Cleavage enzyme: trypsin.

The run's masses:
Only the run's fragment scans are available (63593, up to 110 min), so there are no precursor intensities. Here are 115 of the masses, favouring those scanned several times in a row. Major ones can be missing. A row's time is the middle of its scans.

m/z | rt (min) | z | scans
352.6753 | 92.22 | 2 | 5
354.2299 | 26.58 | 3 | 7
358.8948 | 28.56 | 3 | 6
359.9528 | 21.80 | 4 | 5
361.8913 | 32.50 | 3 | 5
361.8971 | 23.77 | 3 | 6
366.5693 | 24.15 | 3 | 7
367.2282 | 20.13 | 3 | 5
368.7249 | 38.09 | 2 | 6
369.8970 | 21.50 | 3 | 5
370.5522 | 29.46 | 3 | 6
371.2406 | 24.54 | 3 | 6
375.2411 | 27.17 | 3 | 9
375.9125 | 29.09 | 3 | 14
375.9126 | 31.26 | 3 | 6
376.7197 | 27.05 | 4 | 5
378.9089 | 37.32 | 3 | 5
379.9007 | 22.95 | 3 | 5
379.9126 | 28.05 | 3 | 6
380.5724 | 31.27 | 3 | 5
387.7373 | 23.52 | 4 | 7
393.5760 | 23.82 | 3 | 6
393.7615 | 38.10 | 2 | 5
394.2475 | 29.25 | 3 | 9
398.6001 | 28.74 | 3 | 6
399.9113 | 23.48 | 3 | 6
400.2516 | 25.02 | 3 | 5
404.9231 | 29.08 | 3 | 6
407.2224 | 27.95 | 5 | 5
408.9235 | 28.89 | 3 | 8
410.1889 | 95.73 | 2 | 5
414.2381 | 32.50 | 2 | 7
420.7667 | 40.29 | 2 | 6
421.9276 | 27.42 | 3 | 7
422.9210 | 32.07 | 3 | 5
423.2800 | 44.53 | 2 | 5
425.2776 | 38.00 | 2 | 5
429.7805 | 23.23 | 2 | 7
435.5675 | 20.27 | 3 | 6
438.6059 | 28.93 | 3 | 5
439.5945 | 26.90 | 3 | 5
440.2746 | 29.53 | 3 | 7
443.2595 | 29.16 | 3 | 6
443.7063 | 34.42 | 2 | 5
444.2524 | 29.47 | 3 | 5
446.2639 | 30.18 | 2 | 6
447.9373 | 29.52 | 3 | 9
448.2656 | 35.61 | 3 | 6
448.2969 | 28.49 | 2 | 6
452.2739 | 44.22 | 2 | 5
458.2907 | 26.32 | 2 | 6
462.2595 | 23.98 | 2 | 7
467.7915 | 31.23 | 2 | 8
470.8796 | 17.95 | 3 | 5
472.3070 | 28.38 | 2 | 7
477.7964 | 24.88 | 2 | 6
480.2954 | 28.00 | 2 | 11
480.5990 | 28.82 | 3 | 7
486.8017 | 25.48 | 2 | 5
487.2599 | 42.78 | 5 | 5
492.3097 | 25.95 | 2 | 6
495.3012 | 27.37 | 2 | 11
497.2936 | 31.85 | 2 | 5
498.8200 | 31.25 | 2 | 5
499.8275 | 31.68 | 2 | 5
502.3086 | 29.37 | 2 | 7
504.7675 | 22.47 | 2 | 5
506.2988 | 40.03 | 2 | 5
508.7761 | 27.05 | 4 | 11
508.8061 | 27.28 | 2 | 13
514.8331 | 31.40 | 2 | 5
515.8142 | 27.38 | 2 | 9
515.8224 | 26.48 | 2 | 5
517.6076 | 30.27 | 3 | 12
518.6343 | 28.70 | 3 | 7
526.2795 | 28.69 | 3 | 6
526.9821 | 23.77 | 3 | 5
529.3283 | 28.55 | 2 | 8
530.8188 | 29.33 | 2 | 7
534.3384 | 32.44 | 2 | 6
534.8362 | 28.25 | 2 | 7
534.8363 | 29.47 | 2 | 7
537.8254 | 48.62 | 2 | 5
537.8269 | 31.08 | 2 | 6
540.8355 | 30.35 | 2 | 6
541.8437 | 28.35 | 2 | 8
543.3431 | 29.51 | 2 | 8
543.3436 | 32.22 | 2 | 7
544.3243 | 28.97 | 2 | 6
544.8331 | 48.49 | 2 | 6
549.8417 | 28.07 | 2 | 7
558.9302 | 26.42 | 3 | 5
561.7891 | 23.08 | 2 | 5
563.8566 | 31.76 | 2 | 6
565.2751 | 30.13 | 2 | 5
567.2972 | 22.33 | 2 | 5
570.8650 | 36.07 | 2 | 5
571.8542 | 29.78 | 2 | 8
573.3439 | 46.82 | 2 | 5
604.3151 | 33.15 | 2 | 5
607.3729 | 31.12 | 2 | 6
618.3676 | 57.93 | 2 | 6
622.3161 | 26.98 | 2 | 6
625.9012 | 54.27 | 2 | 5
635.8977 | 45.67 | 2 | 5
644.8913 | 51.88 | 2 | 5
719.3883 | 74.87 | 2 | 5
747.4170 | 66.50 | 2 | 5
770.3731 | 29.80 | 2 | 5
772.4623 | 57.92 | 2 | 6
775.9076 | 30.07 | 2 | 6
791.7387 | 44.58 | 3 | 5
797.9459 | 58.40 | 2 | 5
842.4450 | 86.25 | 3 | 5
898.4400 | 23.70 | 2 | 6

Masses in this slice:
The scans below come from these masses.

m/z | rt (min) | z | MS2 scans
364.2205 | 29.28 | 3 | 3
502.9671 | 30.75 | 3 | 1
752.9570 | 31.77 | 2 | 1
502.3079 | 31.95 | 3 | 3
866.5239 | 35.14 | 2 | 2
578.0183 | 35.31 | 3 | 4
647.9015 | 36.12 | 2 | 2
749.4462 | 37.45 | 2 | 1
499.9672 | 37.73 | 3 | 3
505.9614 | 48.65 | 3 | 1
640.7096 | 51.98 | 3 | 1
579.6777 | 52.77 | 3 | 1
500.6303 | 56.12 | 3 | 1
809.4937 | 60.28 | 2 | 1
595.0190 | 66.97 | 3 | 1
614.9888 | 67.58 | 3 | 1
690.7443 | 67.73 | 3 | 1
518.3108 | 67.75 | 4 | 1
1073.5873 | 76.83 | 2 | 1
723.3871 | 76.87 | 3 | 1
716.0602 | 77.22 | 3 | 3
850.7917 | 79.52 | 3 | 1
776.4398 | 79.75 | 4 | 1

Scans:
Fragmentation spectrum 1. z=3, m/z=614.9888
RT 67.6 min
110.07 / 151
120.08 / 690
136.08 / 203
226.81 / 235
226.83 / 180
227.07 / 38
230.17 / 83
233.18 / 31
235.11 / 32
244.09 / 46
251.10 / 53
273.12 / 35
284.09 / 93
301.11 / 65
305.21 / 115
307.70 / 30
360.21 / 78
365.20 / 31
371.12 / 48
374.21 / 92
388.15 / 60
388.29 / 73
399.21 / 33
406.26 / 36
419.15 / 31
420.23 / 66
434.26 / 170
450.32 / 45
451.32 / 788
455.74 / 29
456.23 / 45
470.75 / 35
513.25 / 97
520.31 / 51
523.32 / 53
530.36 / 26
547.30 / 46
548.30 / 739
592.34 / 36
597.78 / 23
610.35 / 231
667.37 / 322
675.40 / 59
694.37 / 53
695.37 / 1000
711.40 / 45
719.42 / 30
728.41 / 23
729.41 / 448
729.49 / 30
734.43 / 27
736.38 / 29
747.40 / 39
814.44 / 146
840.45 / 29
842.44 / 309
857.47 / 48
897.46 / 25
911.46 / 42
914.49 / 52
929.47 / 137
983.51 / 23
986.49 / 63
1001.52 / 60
Explained peaks: {"y1": 451.32, "y2 2+": 307.70, "y3": 729.41, "y3 2+": 365.20, "y4": 857.47, "y5": 914.49, "y6": 1001.52, "b1": 434.26, "b2": 548.30, "b3": 695.37, "b4": 842.44, "b5": 929.47, "b6": 986.49, "y3-H2O": 711.40, "y4-NH3": 840.45, "y4-H2O 2+": 420.23, "y5-NH3": 897.46, "y6-H2O": 983.51, "b5-H2O": 911.46, "a1": 406.26, "a2": 520.31, "a3": 667.37, "a4": 814.44, "FS internal": 235.11, "QD internal": 244.09, "SGQ internal": 273.12, "GQD internal": 301.11, "SGQD internal": 388.15, "immonium F": 120.08, "immonium Y": 136.08, "whole tag": 305.21}
What it could be:
#1 [TMTpro]-ENFFSGQDYK[TMTpro]	secure, 99%

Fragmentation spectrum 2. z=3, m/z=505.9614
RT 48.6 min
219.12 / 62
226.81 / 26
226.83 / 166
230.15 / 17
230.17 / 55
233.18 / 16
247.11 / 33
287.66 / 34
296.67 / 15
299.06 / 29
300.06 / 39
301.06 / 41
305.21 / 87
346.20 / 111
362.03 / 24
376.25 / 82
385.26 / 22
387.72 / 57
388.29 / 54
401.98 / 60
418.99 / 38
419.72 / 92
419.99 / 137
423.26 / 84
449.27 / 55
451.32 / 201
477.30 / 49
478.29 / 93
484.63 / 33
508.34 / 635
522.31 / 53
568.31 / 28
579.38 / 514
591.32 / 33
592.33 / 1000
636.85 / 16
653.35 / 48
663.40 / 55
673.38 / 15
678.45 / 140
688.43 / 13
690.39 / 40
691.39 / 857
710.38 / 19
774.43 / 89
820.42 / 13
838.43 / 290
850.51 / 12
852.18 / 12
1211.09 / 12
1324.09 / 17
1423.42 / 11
Explained peaks: {"y1": 451.32, "y2": 508.34, "y3": 579.38, "y4": 678.45, "b1": 376.25, "b2": 477.30, "b3": 592.33, "b4": 691.39, "b5": 838.43, "b4-H2O": 673.38, "b5-CH4SO": 774.43, "b5-H2O": 820.42, "a4": 663.40, "precursor-CH4SO 3+": 484.63, "VM[Oxidation]-CO internal": 219.12, "VM[Oxidation] internal": 247.11, "whole tag": 305.21}
What it could be:
#1 [TMTpro]-ATDVM[Oxidation]VAGK[TMTpro]	secure, 99%

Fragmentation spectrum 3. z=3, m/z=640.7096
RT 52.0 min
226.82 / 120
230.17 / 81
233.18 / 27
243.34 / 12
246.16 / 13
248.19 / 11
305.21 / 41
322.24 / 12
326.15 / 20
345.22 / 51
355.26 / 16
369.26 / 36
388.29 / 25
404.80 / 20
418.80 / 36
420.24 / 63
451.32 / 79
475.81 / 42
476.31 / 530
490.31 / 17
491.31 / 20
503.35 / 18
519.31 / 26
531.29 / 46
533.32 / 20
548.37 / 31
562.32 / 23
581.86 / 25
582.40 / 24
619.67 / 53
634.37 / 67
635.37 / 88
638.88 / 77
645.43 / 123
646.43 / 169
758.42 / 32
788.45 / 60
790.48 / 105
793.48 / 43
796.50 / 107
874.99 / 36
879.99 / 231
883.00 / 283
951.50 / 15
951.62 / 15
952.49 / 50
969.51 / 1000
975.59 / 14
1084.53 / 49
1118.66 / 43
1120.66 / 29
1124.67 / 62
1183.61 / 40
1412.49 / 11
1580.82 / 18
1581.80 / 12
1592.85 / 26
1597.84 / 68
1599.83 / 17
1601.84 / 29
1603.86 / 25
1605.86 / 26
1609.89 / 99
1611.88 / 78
Explained peaks: {"y2": 246.16, "y3": 345.22, "y5": 531.29, "y7": 758.42, "y9": 969.51, "y10": 1084.53, "y11": 1183.61, "b1 2+": 369.26, "b2 2+": 418.80, "b3": 951.62, "b3 2+": 476.31, "b5 2+": 581.86, "b6 2+": 638.88, "b9 2+": 788.45, "y9-H2O": 951.50, "y9-NH3": 952.49, "PNN internal": 326.15, "whole tag": 305.21}
What it could be:
#1 [TMTpro]-K[TMTpro]VDPNNLGEVAR	secure, 99%

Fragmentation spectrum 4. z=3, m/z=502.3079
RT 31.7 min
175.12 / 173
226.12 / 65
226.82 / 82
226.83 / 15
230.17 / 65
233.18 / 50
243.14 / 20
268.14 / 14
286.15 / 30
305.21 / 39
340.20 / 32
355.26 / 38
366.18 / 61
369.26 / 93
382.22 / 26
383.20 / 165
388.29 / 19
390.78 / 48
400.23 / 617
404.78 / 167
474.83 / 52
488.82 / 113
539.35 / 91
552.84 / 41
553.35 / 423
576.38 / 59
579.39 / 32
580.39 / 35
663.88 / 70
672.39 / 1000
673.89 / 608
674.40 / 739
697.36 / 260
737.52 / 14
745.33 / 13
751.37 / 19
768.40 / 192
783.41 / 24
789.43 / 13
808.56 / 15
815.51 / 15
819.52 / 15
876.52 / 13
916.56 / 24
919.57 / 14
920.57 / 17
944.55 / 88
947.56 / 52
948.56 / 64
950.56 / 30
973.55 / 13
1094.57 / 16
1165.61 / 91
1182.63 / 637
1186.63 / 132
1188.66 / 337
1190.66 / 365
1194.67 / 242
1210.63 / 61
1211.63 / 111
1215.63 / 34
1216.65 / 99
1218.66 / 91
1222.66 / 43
Explained peaks: {"y1": 175.12, "y3": 400.23, "y6": 697.36, "y7": 768.40, "b1": 737.52, "b1 2+": 369.26, "b2": 808.56, "b2 2+": 404.78, "b4 2+": 488.82, "b5 2+": 553.35, "y2-NH3": 286.15, "y3-H2O": 382.22, "y3-NH3": 383.20, "y7-NH3": 751.37, "whole tag": 305.21}
What it could be:
#1 [TMTpro]-K[TMTpro]APAEPQR	secure, 99%

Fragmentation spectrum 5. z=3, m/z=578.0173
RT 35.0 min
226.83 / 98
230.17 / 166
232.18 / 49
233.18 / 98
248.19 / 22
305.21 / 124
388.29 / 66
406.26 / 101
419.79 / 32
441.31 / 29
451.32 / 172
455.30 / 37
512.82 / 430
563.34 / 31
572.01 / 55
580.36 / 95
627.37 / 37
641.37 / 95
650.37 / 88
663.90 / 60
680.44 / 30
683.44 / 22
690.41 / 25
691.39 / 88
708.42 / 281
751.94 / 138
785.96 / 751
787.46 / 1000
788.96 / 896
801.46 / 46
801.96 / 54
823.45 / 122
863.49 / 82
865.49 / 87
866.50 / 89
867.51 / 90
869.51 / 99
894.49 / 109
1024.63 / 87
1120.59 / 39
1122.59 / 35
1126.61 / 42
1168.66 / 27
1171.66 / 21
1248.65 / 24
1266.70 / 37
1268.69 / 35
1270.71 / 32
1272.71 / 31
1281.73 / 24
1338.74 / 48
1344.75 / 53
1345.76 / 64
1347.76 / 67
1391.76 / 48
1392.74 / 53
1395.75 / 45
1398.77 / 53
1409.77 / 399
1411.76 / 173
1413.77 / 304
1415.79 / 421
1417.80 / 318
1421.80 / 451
Explained peaks: {"y1": 451.32, "y2": 580.36, "y3": 708.42, "y4": 823.45, "y5": 894.49, "y6 2+": 663.90, "b1": 406.26, "b2 2+": 419.79, "b3 2+": 455.30, "b4": 1024.63, "b4 2+": 512.82, "b6": 1281.73, "b6 2+": 641.37, "y3-H2O": 690.41, "y3-NH3": 691.39, "precursor-H2O 3+": 572.01, "whole tag": 305.21}
What it could be:
#1 [TMTpro]-TK[TMTpro]ADQEK[TMTpro]	secure, 99%

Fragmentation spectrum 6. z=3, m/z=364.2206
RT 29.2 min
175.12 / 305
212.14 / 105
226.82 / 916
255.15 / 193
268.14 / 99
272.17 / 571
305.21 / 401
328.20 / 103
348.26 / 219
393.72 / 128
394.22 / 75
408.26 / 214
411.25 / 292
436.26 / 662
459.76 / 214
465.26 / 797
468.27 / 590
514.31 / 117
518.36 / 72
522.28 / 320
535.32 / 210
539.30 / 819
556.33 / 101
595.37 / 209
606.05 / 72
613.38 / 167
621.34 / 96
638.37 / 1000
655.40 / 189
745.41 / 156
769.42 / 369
Explained peaks: {"y1": 175.12, "y2": 272.17, "y6": 655.40, "y6 2+": 328.20, "b1": 436.26, "y2-NH3": 255.15, "y6-NH3": 638.37, "a1": 408.26, "whole tag": 305.21}
What it could be:
#1 [TMTpro]-MGARVPR	uncertain, 50%

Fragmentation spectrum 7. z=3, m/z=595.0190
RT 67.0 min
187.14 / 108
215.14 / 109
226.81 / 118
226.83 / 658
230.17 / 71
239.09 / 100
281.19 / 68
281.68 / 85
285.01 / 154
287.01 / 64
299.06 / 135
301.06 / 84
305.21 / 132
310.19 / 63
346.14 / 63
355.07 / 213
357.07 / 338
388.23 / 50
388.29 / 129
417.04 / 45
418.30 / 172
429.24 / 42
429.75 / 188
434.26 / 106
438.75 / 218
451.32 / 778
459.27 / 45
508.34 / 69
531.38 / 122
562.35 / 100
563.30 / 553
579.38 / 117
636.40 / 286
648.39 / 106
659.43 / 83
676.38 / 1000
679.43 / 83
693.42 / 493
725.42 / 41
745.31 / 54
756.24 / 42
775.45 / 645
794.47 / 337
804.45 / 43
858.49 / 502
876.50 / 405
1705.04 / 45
Explained peaks: {"y1": 451.32, "y2": 579.38, "y3": 636.40, "y4": 693.42, "y5": 794.47, "b1": 434.26, "b2": 563.30, "b3": 676.38, "b4": 775.45, "b5": 876.50, "y2-NH3": 562.35, "y2-NH3 2+": 281.68, "y3-NH3 2+": 310.19, "b5-H2O": 858.49, "a3": 648.39, "TL-CO internal": 187.14, "TL internal": 215.14, "whole tag": 305.21}
What it could be:
#1 [TMTpro]-EELVTLTGGQK[TMTpro]	secure, 99%

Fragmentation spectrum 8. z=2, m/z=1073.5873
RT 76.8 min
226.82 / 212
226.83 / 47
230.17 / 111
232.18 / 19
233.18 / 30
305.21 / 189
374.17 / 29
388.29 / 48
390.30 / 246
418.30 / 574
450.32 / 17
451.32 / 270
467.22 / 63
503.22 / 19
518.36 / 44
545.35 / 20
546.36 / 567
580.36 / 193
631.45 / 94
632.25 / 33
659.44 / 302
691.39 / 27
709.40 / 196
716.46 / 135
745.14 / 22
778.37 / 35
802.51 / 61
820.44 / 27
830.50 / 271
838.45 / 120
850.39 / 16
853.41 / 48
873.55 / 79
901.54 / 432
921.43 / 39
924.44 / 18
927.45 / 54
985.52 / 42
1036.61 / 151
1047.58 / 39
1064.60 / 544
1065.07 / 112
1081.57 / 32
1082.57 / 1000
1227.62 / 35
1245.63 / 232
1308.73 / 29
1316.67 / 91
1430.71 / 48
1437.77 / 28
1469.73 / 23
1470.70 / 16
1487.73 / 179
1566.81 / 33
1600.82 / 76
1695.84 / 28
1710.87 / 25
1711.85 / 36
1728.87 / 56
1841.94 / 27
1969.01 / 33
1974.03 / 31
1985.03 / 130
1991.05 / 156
Explained peaks: {"y1": 451.32, "y2": 580.36, "y3": 709.40, "y4": 838.45, "y5": 985.52, "y6": 1082.57, "y7": 1245.63, "y8": 1316.67, "y9": 1430.71, "y10": 1487.73, "y11": 1600.82, "y12": 1728.87, "b1": 418.30, "b2": 546.36, "b3": 659.44, "b4": 716.46, "b5": 830.50, "b6": 901.54, "b7": 1064.60, "b9": 1308.73, "b10": 1437.77, "b11": 1566.81, "y3-H2O": 691.39, "y4-H2O": 820.44, "y7-H2O": 1227.62, "y10-H2O": 1469.73, "y10-NH3": 1470.70, "y12-H2O": 1710.87, "y12-NH3": 1711.85, "b7-NH3": 1047.58, "a1": 390.30, "a2": 518.36, "a3": 631.45, "a5": 802.51, "a6": 873.55, "a7": 1036.61, "precursor-NH3 2+": 1065.07, "PFE internal": 374.17, "PFEE internal": 503.22, "PFEEE internal": 632.25, "whole tag": 305.21}
What it could be:
#1 [TMTpro]-IQIGNAYPFEEEK[TMTpro]	secure, 99%

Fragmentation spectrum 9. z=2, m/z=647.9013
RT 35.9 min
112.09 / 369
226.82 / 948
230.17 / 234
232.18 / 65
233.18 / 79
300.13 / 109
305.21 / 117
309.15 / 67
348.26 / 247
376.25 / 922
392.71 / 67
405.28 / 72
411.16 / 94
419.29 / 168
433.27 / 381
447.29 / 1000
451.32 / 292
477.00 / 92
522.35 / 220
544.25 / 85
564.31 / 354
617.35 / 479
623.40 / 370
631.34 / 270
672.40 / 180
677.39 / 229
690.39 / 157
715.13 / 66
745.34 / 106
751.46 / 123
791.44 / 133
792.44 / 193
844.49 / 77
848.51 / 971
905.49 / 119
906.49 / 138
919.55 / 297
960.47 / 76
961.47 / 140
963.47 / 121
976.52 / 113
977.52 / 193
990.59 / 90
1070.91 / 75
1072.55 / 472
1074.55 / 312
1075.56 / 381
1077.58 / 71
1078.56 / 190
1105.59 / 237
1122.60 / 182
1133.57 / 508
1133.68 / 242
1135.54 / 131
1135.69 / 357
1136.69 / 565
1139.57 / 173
Explained peaks: {"y1": 451.32, "y2": 522.35, "y3": 623.40, "y4": 751.46, "y5": 848.51, "y6": 919.55, "b1": 376.25, "b2": 447.29, "b4": 672.40, "b6": 844.49, "a1": 348.26, "a2": 419.29, "whole tag": 305.21}
What it could be:
#1 [TMTpro]-AAPQTAK[TMTpro]	secure, 99%

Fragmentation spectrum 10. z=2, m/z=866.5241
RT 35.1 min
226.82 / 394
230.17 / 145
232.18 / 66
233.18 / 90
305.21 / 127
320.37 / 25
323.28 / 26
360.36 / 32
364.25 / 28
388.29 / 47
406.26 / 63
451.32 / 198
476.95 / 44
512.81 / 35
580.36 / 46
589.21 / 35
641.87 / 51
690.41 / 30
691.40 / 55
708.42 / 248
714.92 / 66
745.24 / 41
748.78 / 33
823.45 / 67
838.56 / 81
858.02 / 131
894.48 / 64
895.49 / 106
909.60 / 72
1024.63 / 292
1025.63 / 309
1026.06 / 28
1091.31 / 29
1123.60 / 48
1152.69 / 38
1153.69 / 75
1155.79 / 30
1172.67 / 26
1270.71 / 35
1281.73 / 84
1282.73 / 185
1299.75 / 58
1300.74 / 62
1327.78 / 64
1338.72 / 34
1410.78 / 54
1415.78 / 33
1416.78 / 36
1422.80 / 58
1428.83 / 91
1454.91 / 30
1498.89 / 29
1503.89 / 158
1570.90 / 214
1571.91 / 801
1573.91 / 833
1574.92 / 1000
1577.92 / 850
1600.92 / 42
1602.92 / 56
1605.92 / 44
Same neutral mass as scan 5, at another charge and at about the same time. Recurring here: that scan's b4, b4 2+, b6, y1, y2, y3, y4 and y5.
Explained peaks: {"y1": 451.32, "y2": 580.36, "y3": 708.42, "y4": 823.45, "y5": 894.48, "b1": 406.26, "b2": 838.56, "b3": 909.60, "b4": 1024.63, "b4 2+": 512.81, "b5": 1152.69, "b6": 1281.73, "y3-H2O": 690.41, "y3-NH3": 691.40, "precursor-NH3 2+": 858.02, "whole tag": 305.21, "b4 isotope": 1025.63}
What it could be:
#1 [TMTpro]-TK[TMTpro]ADQEK[TMTpro]	secure, 99%

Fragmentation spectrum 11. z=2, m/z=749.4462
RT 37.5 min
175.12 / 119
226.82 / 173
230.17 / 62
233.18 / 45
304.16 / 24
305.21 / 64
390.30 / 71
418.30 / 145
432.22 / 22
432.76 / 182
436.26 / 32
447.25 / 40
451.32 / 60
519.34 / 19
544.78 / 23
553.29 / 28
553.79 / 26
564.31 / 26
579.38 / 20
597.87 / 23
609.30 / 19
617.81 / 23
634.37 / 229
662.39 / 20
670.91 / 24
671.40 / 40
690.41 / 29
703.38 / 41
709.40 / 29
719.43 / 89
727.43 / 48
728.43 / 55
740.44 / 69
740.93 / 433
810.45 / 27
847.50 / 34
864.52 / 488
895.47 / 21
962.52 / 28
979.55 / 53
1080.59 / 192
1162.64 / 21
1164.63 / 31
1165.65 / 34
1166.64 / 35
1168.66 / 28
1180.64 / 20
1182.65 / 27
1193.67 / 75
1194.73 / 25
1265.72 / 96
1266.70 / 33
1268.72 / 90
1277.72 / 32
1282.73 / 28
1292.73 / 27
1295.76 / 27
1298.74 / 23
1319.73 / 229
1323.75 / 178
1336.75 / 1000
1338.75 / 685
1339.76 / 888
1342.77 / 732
Explained peaks: {"y1": 175.12, "y2": 304.16, "y3": 432.22, "y4": 864.52, "y4 2+": 432.76, "y5": 979.55, "y6": 1080.59, "b1": 418.30, "b2": 519.34, "b3": 634.37, "b5": 1194.73, "b5 2+": 597.87, "b6 2+": 662.39, "y4-NH3": 847.50, "y5-NH3": 962.52, "a1": 390.30, "precursor-H2O 2+": 740.44, "precursor-NH3 2+": 740.93, "K[TMTpro]QE internal": 690.41, "whole tag": 305.21}
What it could be:
#1 [TMTpro]-ITDK[TMTpro]QER	secure, 99%

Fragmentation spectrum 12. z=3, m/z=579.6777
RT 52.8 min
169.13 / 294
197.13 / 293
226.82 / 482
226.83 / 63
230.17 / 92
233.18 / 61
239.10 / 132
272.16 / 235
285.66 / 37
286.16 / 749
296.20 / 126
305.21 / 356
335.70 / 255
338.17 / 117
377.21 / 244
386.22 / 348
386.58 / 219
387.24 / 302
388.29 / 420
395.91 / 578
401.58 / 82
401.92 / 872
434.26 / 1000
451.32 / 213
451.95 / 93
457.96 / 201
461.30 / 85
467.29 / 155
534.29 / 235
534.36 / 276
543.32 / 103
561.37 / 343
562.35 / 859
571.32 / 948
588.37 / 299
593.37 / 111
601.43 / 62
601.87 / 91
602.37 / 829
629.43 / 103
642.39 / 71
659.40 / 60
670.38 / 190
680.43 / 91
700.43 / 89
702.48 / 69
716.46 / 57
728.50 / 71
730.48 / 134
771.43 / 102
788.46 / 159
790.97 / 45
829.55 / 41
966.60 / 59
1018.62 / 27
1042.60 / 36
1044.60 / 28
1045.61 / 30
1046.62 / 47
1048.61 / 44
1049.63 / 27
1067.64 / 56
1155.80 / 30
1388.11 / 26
Explained peaks: {"y2": 239.10, "y3": 338.17, "y5": 534.29, "y6": 966.60, "y7": 1067.64, "b2": 571.32, "b2 2+": 286.16, "b3": 670.38, "b3 2+": 335.70, "b4": 771.43, "b4 2+": 386.22, "b5 2+": 602.37, "b7 2+": 700.43, "y7-H2O": 1049.63, "b4-H2O 2+": 377.21, "b5-H2O 2+": 593.37, "a2": 543.32, "a3": 642.39, "PV-CO internal": 169.13, "PV internal": 197.13, "PVV internal": 296.20, "TK[TMTpro] internal": 534.36, "K[TMTpro]PV internal": 629.43, "K[TMTpro]PVV internal": 728.50, "VTK[TMTpro]P internal": 730.48, "whole tag": 305.21}
What it could be:
#1 [TMTpro]-EHVTK[TMTpro]PVVGY	secure, 99%

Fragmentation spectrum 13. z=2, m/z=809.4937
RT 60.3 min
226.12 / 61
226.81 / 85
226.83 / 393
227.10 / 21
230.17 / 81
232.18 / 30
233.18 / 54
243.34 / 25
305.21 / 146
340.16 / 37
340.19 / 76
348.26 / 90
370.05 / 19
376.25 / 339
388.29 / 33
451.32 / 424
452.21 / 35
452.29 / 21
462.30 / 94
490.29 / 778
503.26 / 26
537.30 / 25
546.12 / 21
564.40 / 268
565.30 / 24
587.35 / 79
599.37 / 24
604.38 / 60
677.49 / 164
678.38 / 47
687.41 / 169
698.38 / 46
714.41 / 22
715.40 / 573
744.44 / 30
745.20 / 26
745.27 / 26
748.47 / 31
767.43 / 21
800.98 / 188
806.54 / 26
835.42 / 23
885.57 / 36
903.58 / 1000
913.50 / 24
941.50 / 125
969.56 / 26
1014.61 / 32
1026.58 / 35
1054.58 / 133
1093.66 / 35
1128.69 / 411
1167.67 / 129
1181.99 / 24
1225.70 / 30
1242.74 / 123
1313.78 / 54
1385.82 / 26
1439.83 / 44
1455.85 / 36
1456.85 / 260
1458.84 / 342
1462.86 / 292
Explained peaks: {"y1": 451.32, "y2": 564.40, "y3": 677.49, "y4": 806.54, "y5": 903.58, "y5 2+": 452.29, "y7": 1128.69, "y8": 1242.74, "b1": 376.25, "b2": 490.29, "b3": 587.35, "b4": 715.40, "b6": 941.50, "b7": 1054.58, "b8": 1167.67, "y5-H2O": 885.57, "y6-NH3": 1014.61, "y8-NH3": 1225.70, "b4-NH3": 698.38, "a1": 348.26, "a2": 462.30, "a4": 687.41, "a6": 913.50, "a7": 1026.58, "precursor-NH3 2+": 800.98, "PQ internal": 226.12, "PE internal": 227.10, "NPQ internal": 340.16, "PEL internal": 340.19, "PQPE internal": 452.21, "PQPEL internal": 565.30, "PQPELL internal": 678.38, "whole tag": 305.21}
What it could be:
#1 [TMTpro]-ANPQPELLK[TMTpro]	secure, 99%

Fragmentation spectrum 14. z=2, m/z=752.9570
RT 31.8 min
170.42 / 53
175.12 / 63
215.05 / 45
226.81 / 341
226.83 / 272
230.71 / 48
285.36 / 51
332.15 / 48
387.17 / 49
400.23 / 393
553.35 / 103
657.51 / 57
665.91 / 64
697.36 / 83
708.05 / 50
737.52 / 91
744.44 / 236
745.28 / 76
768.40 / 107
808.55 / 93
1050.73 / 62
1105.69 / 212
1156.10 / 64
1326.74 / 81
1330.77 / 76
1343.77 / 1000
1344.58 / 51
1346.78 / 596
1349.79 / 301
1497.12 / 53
Same neutral mass as scan 4, in a different charge state and at about the same time. Recurring here: that scan's b1, b2, b5 2+, y1, y3, y6 and y7.
Explained peaks: {"y1": 175.12, "y3": 400.23, "y6": 697.36, "y7": 768.40, "b1": 737.52, "b2": 808.55, "b5": 1105.69, "b5 2+": 553.35, "b7 2+": 665.91, "precursor-NH3 2+": 744.44}
What it could be:
#1 [TMTpro]-K[TMTpro]APAEPQR	probable, 95%

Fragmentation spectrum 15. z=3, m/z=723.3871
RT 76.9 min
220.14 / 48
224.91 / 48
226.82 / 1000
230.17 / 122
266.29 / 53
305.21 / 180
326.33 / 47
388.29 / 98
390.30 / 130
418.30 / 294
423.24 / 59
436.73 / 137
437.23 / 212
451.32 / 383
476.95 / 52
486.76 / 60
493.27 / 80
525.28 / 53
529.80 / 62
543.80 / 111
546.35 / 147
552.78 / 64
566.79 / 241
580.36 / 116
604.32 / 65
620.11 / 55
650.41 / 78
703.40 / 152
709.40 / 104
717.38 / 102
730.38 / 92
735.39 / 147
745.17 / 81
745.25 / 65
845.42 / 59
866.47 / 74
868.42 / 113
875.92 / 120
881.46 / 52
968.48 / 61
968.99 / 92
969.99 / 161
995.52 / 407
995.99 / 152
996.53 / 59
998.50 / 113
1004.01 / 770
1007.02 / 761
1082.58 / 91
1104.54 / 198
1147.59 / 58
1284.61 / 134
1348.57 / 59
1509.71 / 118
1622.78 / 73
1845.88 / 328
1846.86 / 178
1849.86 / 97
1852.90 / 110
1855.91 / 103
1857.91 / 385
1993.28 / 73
Against scan 8, this peptide measures about 21.98 Da heavier. The peaks in common include that scan's b1, b2, y1, y2 and y3. Shifted by that mass: scan 8's y6 to 1104.54, y10 to 1509.71, y11 to 1622.78.
Explained peaks: {"y1": 451.32, "y2": 580.36, "y3": 709.40, "y6": 1104.54, "y6 2+": 552.78, "y10": 1509.71, "y11": 1622.78, "y12 2+": 875.92, "b1": 418.30, "b2": 546.35, "a1": 390.30, "precursor-H2O 3+": 717.38, "whole tag": 305.21}
What it could be:
#1 [TMTpro]-IQIGNAYPFEEEK[TMTpro] plus a sodium ion in place of a proton (+21.982 Da), site not determined	probable, 90%

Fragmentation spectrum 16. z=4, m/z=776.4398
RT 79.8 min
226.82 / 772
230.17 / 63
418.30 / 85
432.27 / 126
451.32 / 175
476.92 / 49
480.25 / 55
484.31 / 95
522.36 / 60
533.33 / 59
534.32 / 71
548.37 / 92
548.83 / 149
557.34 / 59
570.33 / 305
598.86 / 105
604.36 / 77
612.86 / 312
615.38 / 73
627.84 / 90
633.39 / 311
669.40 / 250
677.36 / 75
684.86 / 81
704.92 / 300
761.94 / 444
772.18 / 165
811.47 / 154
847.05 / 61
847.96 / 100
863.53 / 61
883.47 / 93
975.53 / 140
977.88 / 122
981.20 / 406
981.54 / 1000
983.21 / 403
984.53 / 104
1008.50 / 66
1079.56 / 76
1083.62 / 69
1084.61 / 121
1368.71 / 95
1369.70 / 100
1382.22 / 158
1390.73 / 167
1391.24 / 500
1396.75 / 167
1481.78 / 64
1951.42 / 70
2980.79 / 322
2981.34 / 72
Explained peaks: {"y5": 863.53, "y5 2+": 432.27, "y7 2+": 570.33, "y8 2+": 627.84, "y9": 1368.71, "y9 2+": 684.86, "y10": 1481.78, "y12 2+": 847.96, "y13 2+": 883.47, "b3 2+": 484.31, "b4 2+": 548.83, "b5 2+": 612.86, "b6 2+": 669.40, "b7 2+": 704.92, "b8 2+": 761.94, "b9 2+": 811.47, "precursor-NH3 4+": 772.18}
What it could be:
#1 [TMTpro]-K[TMTpro]TEEQLANVLNDFEGAQK[TMTpro]R	secure, 99%

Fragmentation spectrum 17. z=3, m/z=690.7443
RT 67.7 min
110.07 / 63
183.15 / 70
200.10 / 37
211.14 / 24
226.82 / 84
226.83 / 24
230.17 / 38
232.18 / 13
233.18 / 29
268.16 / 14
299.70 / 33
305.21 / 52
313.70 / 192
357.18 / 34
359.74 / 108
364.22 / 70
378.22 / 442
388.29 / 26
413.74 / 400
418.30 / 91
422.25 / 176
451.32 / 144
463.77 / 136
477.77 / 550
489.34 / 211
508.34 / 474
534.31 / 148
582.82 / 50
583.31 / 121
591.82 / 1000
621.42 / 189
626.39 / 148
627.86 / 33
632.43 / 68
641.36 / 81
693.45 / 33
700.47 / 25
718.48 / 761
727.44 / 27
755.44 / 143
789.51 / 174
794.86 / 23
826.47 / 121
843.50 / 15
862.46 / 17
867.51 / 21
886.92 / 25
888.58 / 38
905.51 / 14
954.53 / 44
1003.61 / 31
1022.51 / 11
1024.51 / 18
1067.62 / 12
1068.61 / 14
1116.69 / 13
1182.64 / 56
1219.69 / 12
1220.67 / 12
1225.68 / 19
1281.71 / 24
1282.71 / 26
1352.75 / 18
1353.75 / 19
Explained peaks: {"y1": 451.32, "y2": 508.34, "y3": 621.42, "y4": 718.48, "y4 2+": 359.74, "y5": 789.51, "y6": 888.58, "y7": 1003.61, "y8": 1116.69, "b1": 418.30, "b2": 489.34, "b3": 626.39, "b3 2+": 313.70, "b4": 755.44, "b4 2+": 378.22, "b5": 826.47, "b5 2+": 413.74, "b6": 954.53, "b6 2+": 477.77, "b7": 1067.62, "b7 2+": 534.31, "b8": 1182.64, "b8 2+": 591.82, "b9": 1281.71, "b9 2+": 641.36, "b10": 1352.75, "y4-H2O": 700.47, "b8-H2O 2+": 582.82, "b8-NH3 2+": 583.31, "a4": 727.44, "PL-CO internal": 183.15, "AQ internal": 200.10, "PL internal": 211.14, "VAP internal": 268.16, "QLD internal": 357.18, "immonium H": 110.07, "whole tag": 305.21, "b7 isotope": 1068.61, "b9 isotope": 1282.71, "b10 isotope": 1353.75}
What it could be:
#1 [TMTpro]-LAHEAQLDVAPLGK[TMTpro]	secure, 99%

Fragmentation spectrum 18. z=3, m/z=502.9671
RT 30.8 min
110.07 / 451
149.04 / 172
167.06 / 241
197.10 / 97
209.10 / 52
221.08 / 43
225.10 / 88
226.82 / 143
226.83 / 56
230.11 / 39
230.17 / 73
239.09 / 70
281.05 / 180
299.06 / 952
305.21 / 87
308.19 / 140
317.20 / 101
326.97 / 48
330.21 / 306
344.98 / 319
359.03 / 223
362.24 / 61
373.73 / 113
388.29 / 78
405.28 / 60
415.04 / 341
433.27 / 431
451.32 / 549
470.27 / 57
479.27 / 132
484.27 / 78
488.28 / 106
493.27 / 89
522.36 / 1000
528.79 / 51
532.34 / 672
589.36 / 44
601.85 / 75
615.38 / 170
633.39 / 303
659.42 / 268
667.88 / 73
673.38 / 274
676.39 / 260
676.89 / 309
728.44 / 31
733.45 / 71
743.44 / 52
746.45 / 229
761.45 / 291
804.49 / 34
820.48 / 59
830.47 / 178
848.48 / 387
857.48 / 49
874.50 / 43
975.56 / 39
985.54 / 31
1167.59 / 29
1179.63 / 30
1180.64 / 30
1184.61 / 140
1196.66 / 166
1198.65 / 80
Explained peaks: {"y1": 451.32, "y2": 522.36, "y3": 659.42, "y3 2+": 330.21, "y4": 746.45, "y4 2+": 373.73, "y5": 874.50, "y6": 975.56, "y6 2+": 488.28, "b1": 362.24, "b2": 433.27, "b3": 532.34, "b4": 633.39, "b5": 761.45, "b6": 848.48, "b7": 985.54, "b7 2+": 493.27, "b8 2+": 528.79, "y4-H2O": 728.44, "y5-NH3": 857.48, "y6-H2O 2+": 479.27, "b4-H2O": 615.38, "b5-H2O": 743.44, "b6-H2O": 830.47, "b7-H2O 2+": 484.27, "a2": 405.28, "a5": 733.45, "a6": 820.48, "SH-CO internal": 197.10, "HA internal": 209.10, "SH internal": 225.10, "TQ internal": 230.11, "immonium H": 110.07, "whole tag": 305.21}
What it could be:
#1 [TMTpro]-GAVTQSHAK[TMTpro]	secure, 99%

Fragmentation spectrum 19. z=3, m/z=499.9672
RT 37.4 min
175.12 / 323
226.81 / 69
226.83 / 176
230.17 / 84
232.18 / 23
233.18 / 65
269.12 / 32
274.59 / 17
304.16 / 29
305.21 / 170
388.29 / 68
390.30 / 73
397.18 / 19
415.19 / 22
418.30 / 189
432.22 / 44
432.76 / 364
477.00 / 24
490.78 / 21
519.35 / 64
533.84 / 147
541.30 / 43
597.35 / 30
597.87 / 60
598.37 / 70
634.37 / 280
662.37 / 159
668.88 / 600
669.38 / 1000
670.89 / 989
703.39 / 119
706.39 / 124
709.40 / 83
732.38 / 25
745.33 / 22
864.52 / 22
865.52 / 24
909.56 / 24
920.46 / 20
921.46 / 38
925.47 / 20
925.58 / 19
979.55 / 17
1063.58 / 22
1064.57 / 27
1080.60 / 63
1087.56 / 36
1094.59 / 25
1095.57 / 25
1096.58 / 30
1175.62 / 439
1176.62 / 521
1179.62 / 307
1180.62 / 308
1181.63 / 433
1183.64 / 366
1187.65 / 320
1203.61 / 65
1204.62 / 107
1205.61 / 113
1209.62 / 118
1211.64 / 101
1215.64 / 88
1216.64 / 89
Same neutral mass as scan 11, in a different charge state and at about the same time. Recurring here: that scan's b5 2+, y1, y2, y3, y4, y4 2+, y5 and y6.
Explained peaks: {"y1": 175.12, "y2": 304.16, "y3": 432.22, "y4": 864.52, "y4 2+": 432.76, "y5": 979.55, "y6": 1080.60, "b1": 418.30, "b2": 519.35, "b3": 634.37, "b4 2+": 533.84, "b5 2+": 597.87, "y3-NH3": 415.19, "y6-NH3": 1063.58, "a1": 390.30, "whole tag": 305.21, "b5 2+ isotope": 598.37, "y4 isotope": 865.52}
What it could be:
#1 [TMTpro]-ITDK[TMTpro]QER	secure, 99%

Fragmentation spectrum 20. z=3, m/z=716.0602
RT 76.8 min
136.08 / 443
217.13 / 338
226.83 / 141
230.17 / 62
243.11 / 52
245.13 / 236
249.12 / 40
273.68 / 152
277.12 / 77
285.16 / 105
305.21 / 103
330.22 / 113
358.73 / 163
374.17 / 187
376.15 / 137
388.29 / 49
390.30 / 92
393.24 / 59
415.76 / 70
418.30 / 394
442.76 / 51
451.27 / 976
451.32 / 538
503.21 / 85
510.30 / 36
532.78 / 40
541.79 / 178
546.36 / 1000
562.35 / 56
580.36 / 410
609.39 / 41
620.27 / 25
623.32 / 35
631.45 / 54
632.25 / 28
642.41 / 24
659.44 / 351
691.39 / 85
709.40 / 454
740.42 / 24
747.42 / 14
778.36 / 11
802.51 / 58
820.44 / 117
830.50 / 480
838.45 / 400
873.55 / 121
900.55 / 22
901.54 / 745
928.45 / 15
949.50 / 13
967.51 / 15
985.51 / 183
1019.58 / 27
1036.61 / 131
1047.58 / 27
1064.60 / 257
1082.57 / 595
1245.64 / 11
The same neutral mass as scan 8, at another charge and at about the same time. Recurring here: scan 8's b7, y1, y2, y3, y4, y5, y6 and y7.
Explained peaks: {"y1": 451.32, "y2": 580.36, "y3": 709.40, "y4": 838.45, "y5": 985.51, "y6": 1082.57, "y6 2+": 541.79, "y7": 1245.64, "y7 2+": 623.32, "b1": 418.30, "b2": 546.36, "b3": 659.44, "b5": 830.50, "b6": 901.54, "b7": 1064.60, "y2-H2O": 562.35, "y3-H2O": 691.39, "y4-H2O": 820.44, "y5-H2O": 967.51, "y6-H2O 2+": 532.78, "b3-NH3": 642.41, "b7-NH3": 1047.58, "a1": 390.30, "a3": 631.45, "a5": 802.51, "a6": 873.55, "a7": 1036.61, "PF-CO internal": 217.13, "GNA internal": 243.11, "PF internal": 245.13, "FE-CO internal": 249.12, "FE internal": 277.12, "IGN internal": 285.16, "PFE internal": 374.17, "PFEE internal": 503.21, "PFEEE internal": 632.25, "immonium Y": 136.08, "whole tag": 305.21}
What it could be:
#1 [TMTpro]-IQIGNAYPFEEEK[TMTpro]	secure, 99%

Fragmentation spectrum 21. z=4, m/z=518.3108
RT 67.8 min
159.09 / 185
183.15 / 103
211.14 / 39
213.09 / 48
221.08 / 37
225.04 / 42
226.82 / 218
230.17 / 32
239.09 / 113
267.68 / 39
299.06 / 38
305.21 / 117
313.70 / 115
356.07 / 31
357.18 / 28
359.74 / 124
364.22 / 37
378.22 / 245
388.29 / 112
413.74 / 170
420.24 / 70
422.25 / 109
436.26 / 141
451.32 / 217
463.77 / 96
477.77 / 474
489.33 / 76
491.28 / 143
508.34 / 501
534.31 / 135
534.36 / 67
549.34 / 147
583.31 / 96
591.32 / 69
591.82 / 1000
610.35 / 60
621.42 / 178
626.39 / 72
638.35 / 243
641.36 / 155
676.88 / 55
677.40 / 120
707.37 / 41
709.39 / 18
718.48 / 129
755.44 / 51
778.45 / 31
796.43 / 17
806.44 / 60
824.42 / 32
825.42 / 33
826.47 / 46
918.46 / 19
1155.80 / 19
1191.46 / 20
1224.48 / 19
The same neutral mass as scan 17, in a different charge state and at about the same time. Shared peaks include scan 17's b7 2+, b8 2+, b9 2+, y1, y2, y3, y4 and y4 2+.
Explained peaks: {"y1": 451.32, "y2": 508.34, "y3": 621.42, "y4": 718.48, "y4 2+": 359.74, "b2": 489.33, "b3": 626.39, "b3 2+": 313.70, "b4": 755.44, "b4 2+": 378.22, "b5": 826.47, "b5 2+": 413.74, "b6 2+": 477.77, "b7 2+": 534.31, "b8 2+": 591.82, "b9 2+": 641.36, "b10 2+": 676.88, "b8-NH3 2+": 583.31, "PL-CO internal": 183.15, "PL internal": 211.14, "QLD internal": 357.18, "whole tag": 305.21}
What it could be:
#1 [TMTpro]-LAHEAQLDVAPLGK[TMTpro]	secure, 99%

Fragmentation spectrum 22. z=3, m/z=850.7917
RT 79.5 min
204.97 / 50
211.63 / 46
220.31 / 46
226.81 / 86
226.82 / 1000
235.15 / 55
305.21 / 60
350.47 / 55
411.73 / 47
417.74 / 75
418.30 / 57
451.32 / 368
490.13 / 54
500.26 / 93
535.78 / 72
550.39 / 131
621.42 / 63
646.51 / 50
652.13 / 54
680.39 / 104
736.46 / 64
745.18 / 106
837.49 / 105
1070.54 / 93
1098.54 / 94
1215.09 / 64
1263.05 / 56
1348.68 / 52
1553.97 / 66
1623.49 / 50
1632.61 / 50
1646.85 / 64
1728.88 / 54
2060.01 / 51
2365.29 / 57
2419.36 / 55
Explained peaks: {"y1": 451.32, "y2": 550.39, "y3": 621.42, "y5": 837.49, "b1": 418.30, "b3": 680.39, "b7": 1070.54, "whole tag": 305.21}
What it could be:
#1 [TMTpro]-IDFATM[Oxidation]AVNTETVTDAVK[TMTpro]	probable, 90%

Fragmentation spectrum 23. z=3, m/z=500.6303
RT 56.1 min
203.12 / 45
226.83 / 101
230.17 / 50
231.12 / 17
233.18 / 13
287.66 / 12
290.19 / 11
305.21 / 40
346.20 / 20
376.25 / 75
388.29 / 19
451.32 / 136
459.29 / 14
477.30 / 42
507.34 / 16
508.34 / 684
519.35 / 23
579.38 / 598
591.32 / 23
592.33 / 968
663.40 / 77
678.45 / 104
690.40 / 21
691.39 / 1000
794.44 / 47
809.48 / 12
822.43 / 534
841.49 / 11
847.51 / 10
Against scan 2, the neutral mass is about 15.99 Da lighter. Shared peaks include scan 2's b1, b2, b3, b4, y1, y2, y3 and y4. Moved by the same mass: scan 2's b5 to 822.43.
Explained peaks: {"y1": 451.32, "y2": 508.34, "y3": 579.38, "y3 2+": 290.19, "y4": 678.45, "y5": 809.48, "b1": 376.25, "b2": 477.30, "b3": 592.33, "b4": 691.39, "b5": 822.43, "b2-H2O": 459.29, "a4": 663.40, "a5": 794.44, "VM-CO internal": 203.12, "VM internal": 231.12, "whole tag": 305.21}
What it could be:
#1 [TMTpro]-ATDVMVAGK[TMTpro]	secure, 99%

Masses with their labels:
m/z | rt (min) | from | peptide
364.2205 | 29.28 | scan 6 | [TMTpro]-MGARVPR (uncertain)
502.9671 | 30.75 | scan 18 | [TMTpro]-GAVTQSHAK[TMTpro]
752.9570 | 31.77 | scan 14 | [TMTpro]-K[TMTpro]APAEPQR
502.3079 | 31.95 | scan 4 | [TMTpro]-K[TMTpro]APAEPQR
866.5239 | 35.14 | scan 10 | [TMTpro]-TK[TMTpro]ADQEK[TMTpro]
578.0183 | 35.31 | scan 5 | [TMTpro]-TK[TMTpro]ADQEK[TMTpro]
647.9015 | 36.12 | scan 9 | [TMTpro]-AAPQTAK[TMTpro]
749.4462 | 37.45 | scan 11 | [TMTpro]-ITDK[TMTpro]QER
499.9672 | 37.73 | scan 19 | [TMTpro]-ITDK[TMTpro]QER
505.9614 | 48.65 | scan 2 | [TMTpro]-ATDVM[Oxidation]VAGK[TMTpro]
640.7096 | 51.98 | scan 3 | [TMTpro]-K[TMTpro]VDPNNLGEVAR
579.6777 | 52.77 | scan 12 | [TMTpro]-EHVTK[TMTpro]PVVGY
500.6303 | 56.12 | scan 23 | [TMTpro]-ATDVMVAGK[TMTpro]
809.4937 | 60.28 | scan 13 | [TMTpro]-ANPQPELLK[TMTpro]
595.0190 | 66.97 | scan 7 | [TMTpro]-EELVTLTGGQK[TMTpro]
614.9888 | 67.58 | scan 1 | [TMTpro]-ENFFSGQDYK[TMTpro]
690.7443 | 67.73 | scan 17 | [TMTpro]-LAHEAQLDVAPLGK[TMTpro]
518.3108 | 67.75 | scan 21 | [TMTpro]-LAHEAQLDVAPLGK[TMTpro]
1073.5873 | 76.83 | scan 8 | [TMTpro]-IQIGNAYPFEEEK[TMTpro]
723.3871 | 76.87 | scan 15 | [TMTpro]-IQIGNAYPFEEEK[TMTpro], carrying a sodium ion in place of a proton (+21.982 Da) at an undetermined site
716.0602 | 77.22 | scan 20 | [TMTpro]-IQIGNAYPFEEEK[TMTpro]
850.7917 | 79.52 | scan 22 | [TMTpro]-IDFATM[Oxidation]AVNTETVTDAVK[TMTpro]
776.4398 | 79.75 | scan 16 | [TMTpro]-K[TMTpro]TEEQLANVLNDFEGAQK[TMTpro]R